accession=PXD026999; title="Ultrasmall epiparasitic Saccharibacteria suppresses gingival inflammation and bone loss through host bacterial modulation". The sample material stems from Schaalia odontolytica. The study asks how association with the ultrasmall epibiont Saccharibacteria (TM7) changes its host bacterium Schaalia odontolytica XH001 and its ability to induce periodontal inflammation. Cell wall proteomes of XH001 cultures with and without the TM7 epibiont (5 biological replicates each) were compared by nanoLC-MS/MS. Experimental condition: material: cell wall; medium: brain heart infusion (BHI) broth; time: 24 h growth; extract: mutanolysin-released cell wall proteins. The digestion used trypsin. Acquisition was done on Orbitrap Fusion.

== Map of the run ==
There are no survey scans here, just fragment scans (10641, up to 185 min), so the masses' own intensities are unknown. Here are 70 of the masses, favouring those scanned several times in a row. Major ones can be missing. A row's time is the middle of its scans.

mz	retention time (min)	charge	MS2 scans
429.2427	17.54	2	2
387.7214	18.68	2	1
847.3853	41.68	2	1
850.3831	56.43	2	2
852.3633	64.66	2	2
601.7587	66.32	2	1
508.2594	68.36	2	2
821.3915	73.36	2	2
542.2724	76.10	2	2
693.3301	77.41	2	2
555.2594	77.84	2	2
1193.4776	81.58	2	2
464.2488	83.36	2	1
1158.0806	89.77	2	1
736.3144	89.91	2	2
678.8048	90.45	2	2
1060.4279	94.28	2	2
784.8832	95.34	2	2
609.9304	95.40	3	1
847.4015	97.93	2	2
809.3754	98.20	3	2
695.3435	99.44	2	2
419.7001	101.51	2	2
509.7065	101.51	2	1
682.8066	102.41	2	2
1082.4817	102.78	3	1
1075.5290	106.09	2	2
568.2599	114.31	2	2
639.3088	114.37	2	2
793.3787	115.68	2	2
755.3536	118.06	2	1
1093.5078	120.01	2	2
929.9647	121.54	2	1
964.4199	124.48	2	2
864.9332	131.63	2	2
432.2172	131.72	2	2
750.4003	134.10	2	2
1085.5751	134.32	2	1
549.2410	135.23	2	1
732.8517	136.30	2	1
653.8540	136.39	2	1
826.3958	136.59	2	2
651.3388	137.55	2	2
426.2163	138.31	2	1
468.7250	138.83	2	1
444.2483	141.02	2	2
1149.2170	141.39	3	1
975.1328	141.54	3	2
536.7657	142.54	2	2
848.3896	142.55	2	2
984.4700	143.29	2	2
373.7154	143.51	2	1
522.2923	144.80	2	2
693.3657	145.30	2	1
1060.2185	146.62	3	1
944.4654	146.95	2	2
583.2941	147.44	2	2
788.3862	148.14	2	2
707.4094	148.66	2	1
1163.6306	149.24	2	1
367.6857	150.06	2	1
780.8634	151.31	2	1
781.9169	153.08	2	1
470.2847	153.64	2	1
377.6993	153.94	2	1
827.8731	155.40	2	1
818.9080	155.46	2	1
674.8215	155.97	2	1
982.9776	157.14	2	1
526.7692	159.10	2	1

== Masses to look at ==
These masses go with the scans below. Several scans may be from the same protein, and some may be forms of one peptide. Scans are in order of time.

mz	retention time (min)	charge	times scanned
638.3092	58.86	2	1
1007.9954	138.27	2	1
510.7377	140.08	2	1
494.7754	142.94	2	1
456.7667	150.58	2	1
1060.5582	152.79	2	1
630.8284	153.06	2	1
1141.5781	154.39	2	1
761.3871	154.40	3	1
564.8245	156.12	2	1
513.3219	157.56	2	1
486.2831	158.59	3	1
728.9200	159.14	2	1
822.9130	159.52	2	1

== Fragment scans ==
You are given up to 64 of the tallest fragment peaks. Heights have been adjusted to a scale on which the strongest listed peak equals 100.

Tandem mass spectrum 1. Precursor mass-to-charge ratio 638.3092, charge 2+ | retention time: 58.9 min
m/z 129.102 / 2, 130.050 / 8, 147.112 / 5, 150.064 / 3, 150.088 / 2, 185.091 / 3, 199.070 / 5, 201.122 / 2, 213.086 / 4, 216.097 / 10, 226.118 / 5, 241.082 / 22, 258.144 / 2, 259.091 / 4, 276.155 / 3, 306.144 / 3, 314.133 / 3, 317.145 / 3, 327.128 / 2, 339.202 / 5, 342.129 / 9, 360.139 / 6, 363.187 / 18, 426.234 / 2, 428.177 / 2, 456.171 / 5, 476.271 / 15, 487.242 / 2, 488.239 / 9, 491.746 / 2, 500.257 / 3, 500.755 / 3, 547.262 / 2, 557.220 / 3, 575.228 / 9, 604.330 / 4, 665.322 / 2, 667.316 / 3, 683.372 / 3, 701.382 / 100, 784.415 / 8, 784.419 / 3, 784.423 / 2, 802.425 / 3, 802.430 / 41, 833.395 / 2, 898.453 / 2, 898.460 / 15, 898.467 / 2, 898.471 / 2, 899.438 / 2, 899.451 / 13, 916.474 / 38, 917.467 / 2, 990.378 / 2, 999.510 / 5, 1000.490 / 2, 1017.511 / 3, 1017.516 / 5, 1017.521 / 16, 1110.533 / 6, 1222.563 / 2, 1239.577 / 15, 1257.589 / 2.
Match: [Acetyl]-SETNTPQLSEK
Confidence in the match: 99%
Source protein: ABC transporter ATP-binding protein (APY09_03485, A0A0V8RZG1)
Matched peaks: y1-H2O (129.102), b1 (130.050), y1 (147.112), internal-LS (201.122), internal-TN (216.097), internal-PQ (226.118), b2-H2O (241.082), y2-H2O (258.144), b2 (259.091), y2 (276.155), internal-TNT (317.145), internal-PQL (339.202), b3-H2O (342.129), b3 (360.139), y3 (363.187), internal-PQLS (426.234), b4-H2O (456.171), y4 (476.271), y9-H2O++ (500.257), y9-NH3++ (500.755), b5-H2O (557.220), b5 (575.228), y5 (604.330), y6-H2O (683.372), y6 (701.382), y7-H2O (784.419), y7 (802.430), y8-H2O (898.460), y8-NH3 (899.451), y8 (916.474), y9-H2O (999.510), y9-NH3 (1000.490), y9 (1017.521)

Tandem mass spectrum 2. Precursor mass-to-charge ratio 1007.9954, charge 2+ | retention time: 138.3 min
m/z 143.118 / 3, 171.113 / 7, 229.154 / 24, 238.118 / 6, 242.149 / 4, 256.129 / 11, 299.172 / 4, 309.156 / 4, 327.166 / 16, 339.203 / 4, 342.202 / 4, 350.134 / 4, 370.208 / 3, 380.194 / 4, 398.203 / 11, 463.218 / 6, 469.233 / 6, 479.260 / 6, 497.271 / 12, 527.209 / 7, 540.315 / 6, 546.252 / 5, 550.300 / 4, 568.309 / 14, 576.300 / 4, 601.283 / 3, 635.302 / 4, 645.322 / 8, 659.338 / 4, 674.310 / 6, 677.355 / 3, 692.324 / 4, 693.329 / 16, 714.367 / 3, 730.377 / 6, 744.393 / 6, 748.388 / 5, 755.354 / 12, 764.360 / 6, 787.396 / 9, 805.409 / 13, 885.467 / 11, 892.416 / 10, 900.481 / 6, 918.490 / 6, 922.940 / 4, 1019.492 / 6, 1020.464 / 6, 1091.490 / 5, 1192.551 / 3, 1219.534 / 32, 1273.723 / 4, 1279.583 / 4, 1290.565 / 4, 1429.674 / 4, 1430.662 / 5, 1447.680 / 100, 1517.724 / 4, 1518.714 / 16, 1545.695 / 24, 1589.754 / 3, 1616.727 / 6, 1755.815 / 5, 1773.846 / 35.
Match: AVAPSAAPASSNVHPDDAQPL
Confidence in the match: 99%
Source protein: ABC transporter ATP-binding protein (APY09_03485, A0A0V8RZG1)
Matched peaks: a2 (143.118), b2 (171.113), y2 (229.154), internal-APS-H2O (238.118), b3 (242.149), internal-APS (256.129), internal-APSA (327.166), b4 (339.203), b6-H2O (479.260), b6 (497.271), internal-PDDAQ (527.209), a7 (540.315), b7-H2O (550.300), b7 (568.309), y7 (755.354), y8 (892.416), y19++ (922.940), y11 (1192.551), y12 (1279.583), y14-H2O (1429.674), y14-NH3 (1430.662), y14 (1447.680), y15 (1518.714), y16 (1589.754), y18-H2O (1755.815), y18 (1773.846)

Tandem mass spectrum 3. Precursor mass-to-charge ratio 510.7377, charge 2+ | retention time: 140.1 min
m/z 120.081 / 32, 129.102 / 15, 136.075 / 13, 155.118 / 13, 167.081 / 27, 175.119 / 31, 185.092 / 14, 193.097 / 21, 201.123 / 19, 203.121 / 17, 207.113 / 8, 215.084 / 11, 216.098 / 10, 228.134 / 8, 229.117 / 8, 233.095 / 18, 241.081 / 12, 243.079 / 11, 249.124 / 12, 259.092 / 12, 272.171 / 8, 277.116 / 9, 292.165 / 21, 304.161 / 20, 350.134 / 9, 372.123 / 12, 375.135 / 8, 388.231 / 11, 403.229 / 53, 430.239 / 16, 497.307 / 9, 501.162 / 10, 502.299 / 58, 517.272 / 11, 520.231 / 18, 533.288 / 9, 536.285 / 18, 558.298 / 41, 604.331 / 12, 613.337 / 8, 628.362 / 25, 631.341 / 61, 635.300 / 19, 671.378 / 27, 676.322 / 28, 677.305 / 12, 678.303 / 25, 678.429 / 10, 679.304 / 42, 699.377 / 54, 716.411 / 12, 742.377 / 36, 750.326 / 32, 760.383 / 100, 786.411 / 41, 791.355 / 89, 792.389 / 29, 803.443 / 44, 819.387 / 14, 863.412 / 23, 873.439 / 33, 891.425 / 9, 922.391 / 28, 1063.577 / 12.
Match: EMEEVVER
Confidence in the match: 99%
Source protein: ABC transporter ATP-binding protein (APY09_03485, A0A0V8RZG1)
Matched peaks: y1 (175.119), a2 (233.095), b2-H2O (243.079), y2 (304.161), b3-H2O (372.123), y3 (403.229), b4-H2O (501.162), y4 (502.299), y5 (631.341), y6-H2O (742.377), y6 (760.383), y7 (891.425)

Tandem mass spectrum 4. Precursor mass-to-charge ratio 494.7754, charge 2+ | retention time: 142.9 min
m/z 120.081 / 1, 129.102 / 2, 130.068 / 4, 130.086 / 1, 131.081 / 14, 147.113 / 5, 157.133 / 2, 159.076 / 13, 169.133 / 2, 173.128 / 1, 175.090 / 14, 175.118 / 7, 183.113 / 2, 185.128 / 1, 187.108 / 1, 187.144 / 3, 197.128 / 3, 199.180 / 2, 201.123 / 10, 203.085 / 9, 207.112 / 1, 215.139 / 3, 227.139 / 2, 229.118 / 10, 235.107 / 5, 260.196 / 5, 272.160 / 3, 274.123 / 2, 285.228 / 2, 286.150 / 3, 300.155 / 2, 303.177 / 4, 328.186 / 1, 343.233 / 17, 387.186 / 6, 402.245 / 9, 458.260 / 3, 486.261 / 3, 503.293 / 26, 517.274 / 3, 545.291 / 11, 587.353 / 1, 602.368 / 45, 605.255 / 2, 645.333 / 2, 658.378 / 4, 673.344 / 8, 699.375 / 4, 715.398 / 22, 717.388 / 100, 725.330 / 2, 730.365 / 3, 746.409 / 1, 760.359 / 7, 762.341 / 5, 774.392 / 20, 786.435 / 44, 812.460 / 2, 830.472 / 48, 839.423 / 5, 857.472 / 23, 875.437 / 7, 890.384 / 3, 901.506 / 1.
Match: SALDVTVQR
Confidence in the match: 99%
Source protein: ABC transporter ATP-binding protein (APY09_03485, A0A0V8RZG1)
Matched peaks: a2 (131.081), internal-AL-CO (157.133), b2 (159.076), internal-VT-CO (173.128), y1 (175.118), internal-VT-H2O (183.113), internal-AL (185.128), internal-VT (201.123), internal-LD (229.118), b3 (272.160), y2-NH3 (286.150), internal-ALD (300.155), y2 (303.177), internal-LDV (328.186), b4 (387.186), y3 (402.245), y4 (503.293), y6-H2O (699.375), y6 (717.388), y7-H2O (812.460), y7 (830.472), y8 (901.506)

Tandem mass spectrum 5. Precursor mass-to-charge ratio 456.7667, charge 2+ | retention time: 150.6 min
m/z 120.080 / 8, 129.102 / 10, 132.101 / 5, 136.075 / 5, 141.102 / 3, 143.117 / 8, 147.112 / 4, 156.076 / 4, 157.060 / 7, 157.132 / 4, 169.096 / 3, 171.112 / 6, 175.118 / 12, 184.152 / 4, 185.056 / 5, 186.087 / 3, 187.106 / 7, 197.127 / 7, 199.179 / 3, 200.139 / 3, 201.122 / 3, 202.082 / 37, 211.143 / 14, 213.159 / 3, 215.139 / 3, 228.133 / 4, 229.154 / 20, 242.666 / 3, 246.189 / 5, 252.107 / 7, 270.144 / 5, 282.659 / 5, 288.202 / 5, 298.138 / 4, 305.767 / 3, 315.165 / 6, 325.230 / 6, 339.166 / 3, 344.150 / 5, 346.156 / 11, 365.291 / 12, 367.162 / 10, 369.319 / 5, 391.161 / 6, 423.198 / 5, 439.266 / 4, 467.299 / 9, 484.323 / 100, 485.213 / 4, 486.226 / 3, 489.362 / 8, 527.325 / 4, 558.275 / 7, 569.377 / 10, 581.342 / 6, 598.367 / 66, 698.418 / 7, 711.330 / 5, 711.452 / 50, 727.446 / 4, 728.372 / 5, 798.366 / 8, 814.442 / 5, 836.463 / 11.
Match: SNLNPVLR
Confidence in the match: 98%
Source protein: ABC transporter ATP-binding protein (APY09_03485, A0A0V8RZG1)
Matched peaks: y1 (175.118), b2-NH3 (185.056), internal-PV (197.127), internal-NL-CO (200.139), b2 (202.082), internal-VL (213.159), internal-NL (228.133), y4++ (242.666), y2 (288.202), b3-NH3 (298.138), b3 (315.165), y4-NH3 (467.299), y4 (484.323), y5-NH3 (581.342), y5 (598.367), y6 (711.452)

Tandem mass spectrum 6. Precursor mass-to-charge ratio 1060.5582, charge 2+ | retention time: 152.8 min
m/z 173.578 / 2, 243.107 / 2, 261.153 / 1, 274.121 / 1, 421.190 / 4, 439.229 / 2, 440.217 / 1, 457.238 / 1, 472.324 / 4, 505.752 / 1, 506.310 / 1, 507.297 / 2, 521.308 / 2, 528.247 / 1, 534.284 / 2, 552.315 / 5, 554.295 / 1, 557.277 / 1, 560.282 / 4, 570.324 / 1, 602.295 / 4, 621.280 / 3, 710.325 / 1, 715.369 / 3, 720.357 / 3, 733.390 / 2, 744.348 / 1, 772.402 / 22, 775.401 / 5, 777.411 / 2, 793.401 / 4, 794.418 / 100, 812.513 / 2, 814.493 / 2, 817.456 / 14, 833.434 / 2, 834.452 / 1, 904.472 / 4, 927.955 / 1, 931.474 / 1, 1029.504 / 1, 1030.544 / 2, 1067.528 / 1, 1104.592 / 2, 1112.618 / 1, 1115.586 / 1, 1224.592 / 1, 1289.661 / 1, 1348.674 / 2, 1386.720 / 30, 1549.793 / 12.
Match: GANLTIYPGQTVAIVGESGSGK picked at isotope +1
Confidence in the match: 90%
Source protein: ABC transporter ATP-binding protein (APY09_03485, A0A0V8RZG1)
Matched peaks: b3 (243.107), b5-H2O (439.229), b5-NH3 (440.217), b5 (457.238), b6-H2O (552.315), internal-PGQTVA (554.295), b6 (570.324), y7 (621.280), b7-H2O (715.369), y8 (720.357), b7 (733.390), y16++ (775.401), y9 (833.434), y10 (904.472), y12 (1104.592), y14 (1289.661), y15 (1386.720), y16 (1549.793)

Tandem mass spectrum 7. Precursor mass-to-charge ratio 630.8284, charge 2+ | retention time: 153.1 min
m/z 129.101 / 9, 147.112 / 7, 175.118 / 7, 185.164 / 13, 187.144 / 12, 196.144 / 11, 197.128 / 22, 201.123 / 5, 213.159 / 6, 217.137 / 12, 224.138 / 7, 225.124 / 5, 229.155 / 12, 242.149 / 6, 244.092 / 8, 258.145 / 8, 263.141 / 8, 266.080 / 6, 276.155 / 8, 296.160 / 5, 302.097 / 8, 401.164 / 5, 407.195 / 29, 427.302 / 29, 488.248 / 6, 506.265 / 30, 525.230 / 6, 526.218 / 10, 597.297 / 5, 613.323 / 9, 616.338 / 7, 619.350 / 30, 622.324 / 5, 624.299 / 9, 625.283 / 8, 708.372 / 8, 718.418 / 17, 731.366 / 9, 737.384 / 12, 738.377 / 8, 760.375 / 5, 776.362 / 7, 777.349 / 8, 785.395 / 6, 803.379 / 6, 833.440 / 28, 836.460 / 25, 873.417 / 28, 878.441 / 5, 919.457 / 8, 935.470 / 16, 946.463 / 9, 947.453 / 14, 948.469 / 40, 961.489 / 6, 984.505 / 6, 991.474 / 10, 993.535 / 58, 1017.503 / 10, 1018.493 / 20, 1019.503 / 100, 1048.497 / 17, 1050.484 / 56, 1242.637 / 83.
Match: QIADDVIVMEK
Confidence in the match: 99%
Source protein: ABC transporter ATP-binding protein (APY09_03485, A0A0V8RZG1)
Matched peaks: y1-H2O (129.101), y1 (147.112), internal-VI-CO (185.164), internal-VI (213.159), b2-H2O (224.138), b2-NH3 (225.124), b2 (242.149), y2-H2O (258.145), y2 (276.155), b3-NH3 (296.160), internal-ADD (302.097), internal-ADDV (401.164), y3 (407.195), y4-H2O (488.248), y4 (506.265), b5-H2O (525.230), b5-NH3 (526.218), y5 (619.350), b6-H2O (624.299), b6-NH3 (625.283), y6 (718.418), b7-H2O (737.384), y7 (833.440), b8-H2O (836.460), y8 (948.469), y9 (1019.503)

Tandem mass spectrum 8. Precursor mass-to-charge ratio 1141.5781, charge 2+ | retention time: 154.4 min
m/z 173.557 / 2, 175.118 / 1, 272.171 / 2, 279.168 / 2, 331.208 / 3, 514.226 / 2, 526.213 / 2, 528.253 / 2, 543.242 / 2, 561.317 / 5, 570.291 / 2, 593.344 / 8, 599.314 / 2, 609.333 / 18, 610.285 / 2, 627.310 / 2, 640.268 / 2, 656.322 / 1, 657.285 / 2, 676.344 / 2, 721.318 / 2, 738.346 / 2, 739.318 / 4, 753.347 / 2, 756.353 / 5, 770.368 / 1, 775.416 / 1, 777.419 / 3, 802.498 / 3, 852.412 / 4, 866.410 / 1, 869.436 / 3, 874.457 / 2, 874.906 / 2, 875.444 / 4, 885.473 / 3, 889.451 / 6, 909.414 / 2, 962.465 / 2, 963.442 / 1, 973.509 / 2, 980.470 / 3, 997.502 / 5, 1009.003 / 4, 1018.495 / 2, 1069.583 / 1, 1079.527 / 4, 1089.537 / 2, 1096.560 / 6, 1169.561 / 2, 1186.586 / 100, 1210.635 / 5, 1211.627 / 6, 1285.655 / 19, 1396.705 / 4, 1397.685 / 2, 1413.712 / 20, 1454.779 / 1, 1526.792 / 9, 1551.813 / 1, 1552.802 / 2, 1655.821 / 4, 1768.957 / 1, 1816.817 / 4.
Match: VNQGDLEIQVPAENVDMVGVR
Confidence in the match: 99%
Source protein: CarD family transcriptional regulator (APY09_03845, A0A0V8RZJ1)
Matched peaks: y1 (175.118), y3 (331.208), b5 (514.226), y5 (561.317), a6 (599.314), b6-NH3 (610.285), b6 (627.310), y6 (676.344), b7-H2O (738.346), b7-NH3 (739.318), b7 (756.353), y7 (775.416), b8-NH3 (852.412), b8 (869.436), y8 (889.451), y18-NH3++ (962.465), b9-NH3 (980.470), b9 (997.502), y9 (1018.495), b10-NH3 (1079.527), y10 (1089.537), b10 (1096.560), y11-NH3 (1169.561), y11 (1186.586), y12 (1285.655), y13-NH3 (1396.705), y13 (1413.712), y14 (1526.792), y15 (1655.821)

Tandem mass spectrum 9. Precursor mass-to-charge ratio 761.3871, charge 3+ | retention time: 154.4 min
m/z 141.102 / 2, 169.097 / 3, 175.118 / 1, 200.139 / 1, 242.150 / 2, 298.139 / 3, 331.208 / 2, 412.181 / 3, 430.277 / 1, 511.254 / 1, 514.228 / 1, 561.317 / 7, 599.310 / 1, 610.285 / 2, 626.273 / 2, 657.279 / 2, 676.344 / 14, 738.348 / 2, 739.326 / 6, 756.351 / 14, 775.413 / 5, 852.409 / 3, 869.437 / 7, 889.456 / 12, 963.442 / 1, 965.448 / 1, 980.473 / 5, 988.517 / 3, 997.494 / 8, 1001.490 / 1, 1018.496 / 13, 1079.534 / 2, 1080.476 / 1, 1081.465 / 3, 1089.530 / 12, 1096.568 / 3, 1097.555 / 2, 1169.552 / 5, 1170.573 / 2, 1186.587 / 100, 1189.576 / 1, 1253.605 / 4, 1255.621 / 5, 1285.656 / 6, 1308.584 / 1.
Same neutral mass as scan 8, in a different charge state and at about the same time. Recurring here: scan 8's y5, y6, y7, y8, y9, y10, y11 and y12.
Match: VNQGDLEIQVPAENVDMVGVR
Confidence in the match: 99%
Source protein: CarD family transcriptional regulator (APY09_03845, A0A0V8RZJ1)
Matched peaks: internal-PA-CO (141.102), internal-PA (169.097), y1 (175.118), internal-IQ (242.150), internal-PAE (298.139), y3 (331.208), internal-PAEN (412.181), y4 (430.277), internal-PAENV (511.254), b5 (514.228), y5 (561.317), b6-NH3 (610.285), internal-PAENVD (626.273), y6 (676.344), b7-H2O (738.348), b7-NH3 (739.326), b7 (756.351), y7 (775.413), b8-NH3 (852.409), b8 (869.437), y8 (889.456), b9-NH3 (980.473), b9 (997.494), y9 (1018.496), b10-NH3 (1079.534), y10 (1089.530), b10 (1096.568), y11-NH3 (1169.552), y11 (1186.587), y12 (1285.656)

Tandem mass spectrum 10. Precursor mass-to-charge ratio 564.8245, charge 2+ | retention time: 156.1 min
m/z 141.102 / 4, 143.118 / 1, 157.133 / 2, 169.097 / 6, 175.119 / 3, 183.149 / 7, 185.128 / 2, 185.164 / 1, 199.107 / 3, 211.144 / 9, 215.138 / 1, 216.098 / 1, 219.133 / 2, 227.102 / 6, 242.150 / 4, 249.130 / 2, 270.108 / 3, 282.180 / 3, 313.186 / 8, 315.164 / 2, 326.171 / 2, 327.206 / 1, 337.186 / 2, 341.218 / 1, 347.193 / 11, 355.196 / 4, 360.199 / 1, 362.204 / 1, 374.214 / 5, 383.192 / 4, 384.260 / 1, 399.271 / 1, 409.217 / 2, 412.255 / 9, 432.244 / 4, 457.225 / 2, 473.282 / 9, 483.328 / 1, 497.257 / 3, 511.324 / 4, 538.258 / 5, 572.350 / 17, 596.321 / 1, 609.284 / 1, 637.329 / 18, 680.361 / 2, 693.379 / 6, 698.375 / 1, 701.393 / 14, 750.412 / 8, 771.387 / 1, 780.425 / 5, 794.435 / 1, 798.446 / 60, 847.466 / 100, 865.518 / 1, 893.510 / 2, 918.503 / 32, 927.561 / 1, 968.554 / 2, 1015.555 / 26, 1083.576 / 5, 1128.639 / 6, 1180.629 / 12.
Match: IPAPIVEAYR
Confidence in the match: 99%
Source protein: Nucleoid-associated protein Lsr2 (APY09_03825, A0A0V8RZH0)
Matched peaks: internal-PA-CO (141.102), internal-PA (169.097), y1 (175.119), a2 (183.149), b2 (211.144), b3 (282.180), y3 (409.217), y4 (538.258), y5 (637.329), y6 (750.412), y7 (847.466), y8 (918.503), y9 (1015.555), precursor (1128.639)

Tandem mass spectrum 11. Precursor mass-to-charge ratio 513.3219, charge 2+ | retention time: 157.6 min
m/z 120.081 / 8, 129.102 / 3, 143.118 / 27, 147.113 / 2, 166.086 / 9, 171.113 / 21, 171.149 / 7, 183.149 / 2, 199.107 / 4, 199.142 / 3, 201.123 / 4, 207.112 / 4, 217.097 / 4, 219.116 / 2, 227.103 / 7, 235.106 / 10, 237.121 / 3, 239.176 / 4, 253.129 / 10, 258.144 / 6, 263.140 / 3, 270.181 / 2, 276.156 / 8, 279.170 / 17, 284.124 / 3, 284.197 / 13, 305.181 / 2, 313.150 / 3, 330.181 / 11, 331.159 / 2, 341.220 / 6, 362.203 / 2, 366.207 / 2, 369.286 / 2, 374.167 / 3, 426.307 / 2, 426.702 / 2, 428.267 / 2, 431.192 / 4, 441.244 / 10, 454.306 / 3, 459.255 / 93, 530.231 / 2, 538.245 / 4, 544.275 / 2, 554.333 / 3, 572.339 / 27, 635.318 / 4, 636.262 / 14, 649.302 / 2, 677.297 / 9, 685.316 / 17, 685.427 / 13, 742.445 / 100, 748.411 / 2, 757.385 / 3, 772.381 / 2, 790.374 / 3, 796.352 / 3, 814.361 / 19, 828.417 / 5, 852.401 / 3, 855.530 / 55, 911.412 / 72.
Match: AVIGLLPGTGK
Confidence in the match: 99%
Source protein: ABC transporter ATP-binding protein (APY09_03485, A0A0V8RZG1)
Matched peaks: y1-H2O (129.102), a2 (143.118), y1 (147.113), b2 (171.113), internal-VIG (270.181), b3 (284.197), y3 (305.181), internal-PGTG (313.150), b4 (341.220), y4 (362.203), a5 (426.307), y9++ (428.267), y5-H2O (441.244), b5 (454.306), y5 (459.255), y6-H2O (554.333), y6 (572.339), y7 (685.427), y8 (742.445), y9 (855.530)

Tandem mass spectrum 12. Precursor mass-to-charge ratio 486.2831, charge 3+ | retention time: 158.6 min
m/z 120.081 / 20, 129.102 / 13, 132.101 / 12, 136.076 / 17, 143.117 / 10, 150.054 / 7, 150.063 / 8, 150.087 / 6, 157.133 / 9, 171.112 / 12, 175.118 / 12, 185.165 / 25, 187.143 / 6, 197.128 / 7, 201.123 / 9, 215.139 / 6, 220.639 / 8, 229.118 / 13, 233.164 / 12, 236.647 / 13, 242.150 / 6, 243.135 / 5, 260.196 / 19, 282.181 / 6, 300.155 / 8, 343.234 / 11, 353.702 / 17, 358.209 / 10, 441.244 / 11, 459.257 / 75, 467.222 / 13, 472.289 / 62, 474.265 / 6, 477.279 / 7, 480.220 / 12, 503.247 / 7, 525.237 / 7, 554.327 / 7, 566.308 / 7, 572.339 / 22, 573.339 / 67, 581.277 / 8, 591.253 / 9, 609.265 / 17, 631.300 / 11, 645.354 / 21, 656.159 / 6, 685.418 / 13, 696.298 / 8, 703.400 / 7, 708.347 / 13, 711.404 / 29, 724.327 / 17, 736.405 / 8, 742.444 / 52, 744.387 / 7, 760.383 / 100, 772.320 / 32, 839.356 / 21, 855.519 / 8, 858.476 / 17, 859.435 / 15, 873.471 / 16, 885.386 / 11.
Against scan 11, this peptide measures about 431.20 Da heavier. Shared peaks include scan 11's y5, y6, y7, y8 and y9.
Match: STTAAAVIGLLPGTGK
Confidence in the match: 90%
Source protein: ABC transporter ATP-binding protein (APY09_03485, A0A0V8RZG1)
Matched peaks: y1-H2O (129.102), y5-H2O (441.244), y5 (459.257), b6 (503.247), y6-H2O (554.327), y6 (572.339), y7 (685.418), y8 (742.444), y9 (855.519)

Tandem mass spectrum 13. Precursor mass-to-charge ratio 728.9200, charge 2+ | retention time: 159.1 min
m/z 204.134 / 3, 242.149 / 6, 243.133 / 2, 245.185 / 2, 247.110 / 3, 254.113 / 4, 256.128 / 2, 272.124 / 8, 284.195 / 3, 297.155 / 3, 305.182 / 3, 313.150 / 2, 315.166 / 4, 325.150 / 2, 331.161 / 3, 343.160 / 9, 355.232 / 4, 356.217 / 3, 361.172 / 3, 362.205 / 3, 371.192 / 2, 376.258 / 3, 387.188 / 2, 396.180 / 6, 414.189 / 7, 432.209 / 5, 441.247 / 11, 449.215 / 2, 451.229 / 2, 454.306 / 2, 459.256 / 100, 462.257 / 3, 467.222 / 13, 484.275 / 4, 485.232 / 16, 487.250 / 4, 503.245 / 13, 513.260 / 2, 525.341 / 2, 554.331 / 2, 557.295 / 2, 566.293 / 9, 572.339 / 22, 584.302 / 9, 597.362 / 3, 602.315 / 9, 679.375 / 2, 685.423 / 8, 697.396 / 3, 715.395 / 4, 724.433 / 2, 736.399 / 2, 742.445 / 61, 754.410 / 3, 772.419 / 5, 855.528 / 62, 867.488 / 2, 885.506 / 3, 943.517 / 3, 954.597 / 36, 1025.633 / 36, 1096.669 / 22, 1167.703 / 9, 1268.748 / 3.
Same neutral mass as scan 12, in a different charge state. The peaks in common include scan 12's b6, y5, y6, y7, y8 and y9.
Match: STTAAAVIGLLPGTGK
Confidence in the match: 99%
Source protein: ABC transporter ATP-binding protein (APY09_03485, A0A0V8RZG1)
Matched peaks: y2 (204.134), internal-AAV (242.149), internal-PGT (256.128), b3-H2O (272.124), internal-AVI (284.195), y3 (305.182), internal-PGTG (313.150), internal-TAAA (315.166), b4-H2O (343.160), internal-AAVI (355.232), b4 (361.172), y4 (362.205), b5 (432.209), y5-H2O (441.247), y5 (459.256), b6-H2O (485.232), b6 (503.245), y6-H2O (554.331), y6 (572.339), b7-H2O (584.302), b7 (602.315), y7 (685.423), b8 (715.395), y8-H2O (724.433), y8 (742.445), b9-H2O (754.410), b9 (772.419), y9 (855.528), b10-H2O (867.488), b10 (885.506), y10 (954.597), y11 (1025.633), y12 (1096.669), y13 (1167.703), y14 (1268.748)

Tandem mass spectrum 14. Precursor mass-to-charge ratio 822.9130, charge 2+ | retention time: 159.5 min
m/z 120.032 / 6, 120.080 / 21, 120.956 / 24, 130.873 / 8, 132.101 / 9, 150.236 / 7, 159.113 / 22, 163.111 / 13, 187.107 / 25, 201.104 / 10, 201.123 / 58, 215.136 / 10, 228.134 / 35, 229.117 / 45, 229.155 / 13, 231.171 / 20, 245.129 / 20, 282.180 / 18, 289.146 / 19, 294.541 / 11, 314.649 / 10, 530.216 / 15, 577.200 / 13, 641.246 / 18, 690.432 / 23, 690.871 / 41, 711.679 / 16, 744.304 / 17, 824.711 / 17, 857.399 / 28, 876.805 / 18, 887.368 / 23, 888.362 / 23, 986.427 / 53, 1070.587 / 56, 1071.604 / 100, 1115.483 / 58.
Match: DIVDEDGLEEVLSVL
Confidence in the match: 99%
Source protein: CarD family transcriptional regulator (APY09_03845, A0A0V8RZJ1)
Matched peaks: y1 (132.101), a2 (201.123), b2 (229.117), y2 (231.171), b7 (744.304), b8 (857.399), b9 (986.427), b10 (1115.483)

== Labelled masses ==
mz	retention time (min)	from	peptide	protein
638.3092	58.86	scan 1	[Acetyl]-SETNTPQLSEK	ABC transporter ATP-binding protein (A0A0V8RZG1)
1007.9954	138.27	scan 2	AVAPSAAPASSNVHPDDAQPL	ABC transporter ATP-binding protein (A0A0V8RZG1)
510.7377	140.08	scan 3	EMEEVVER	ABC transporter ATP-binding protein (A0A0V8RZG1)
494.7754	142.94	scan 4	SALDVTVQR	ABC transporter ATP-binding protein (A0A0V8RZG1)
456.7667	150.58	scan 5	SNLNPVLR	ABC transporter ATP-binding protein (A0A0V8RZG1)
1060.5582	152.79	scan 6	GANLTIYPGQTVAIVGESGSGK picked at isotope +1	ABC transporter ATP-binding protein (A0A0V8RZG1)
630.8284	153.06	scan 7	QIADDVIVMEK	ABC transporter ATP-binding protein (A0A0V8RZG1)
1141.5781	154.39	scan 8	VNQGDLEIQVPAENVDMVGVR	CarD family transcriptional regulator (A0A0V8RZJ1)
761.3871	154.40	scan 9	VNQGDLEIQVPAENVDMVGVR	CarD family transcriptional regulator (A0A0V8RZJ1)
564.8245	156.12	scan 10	IPAPIVEAYR	Nucleoid-associated protein Lsr2 (A0A0V8RZH0)
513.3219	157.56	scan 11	AVIGLLPGTGK	ABC transporter ATP-binding protein (A0A0V8RZG1)
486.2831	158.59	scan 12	STTAAAVIGLLPGTGK	ABC transporter ATP-binding protein (A0A0V8RZG1)
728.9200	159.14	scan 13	STTAAAVIGLLPGTGK	ABC transporter ATP-binding protein (A0A0V8RZG1)
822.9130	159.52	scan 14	DIVDEDGLEEVLSVL	CarD family transcriptional regulator (A0A0V8RZJ1)

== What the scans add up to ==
- Scans 1, 2, 3, 4, 5, 6, 7, 11, 12 and 13: 9 peptides of ABC transporter ATP-binding protein (APY09_03485, A0A0V8RZG1). These scans cover residues 2-41, 63-100, 138-145, 220-228 and 590-600 of its 637 residues.
- Scans 8, 9 and 14: 2 peptides of CarD family transcriptional regulator (APY09_03845, A0A0V8RZJ1). These scans cover residues 39-74 of its 172 residues.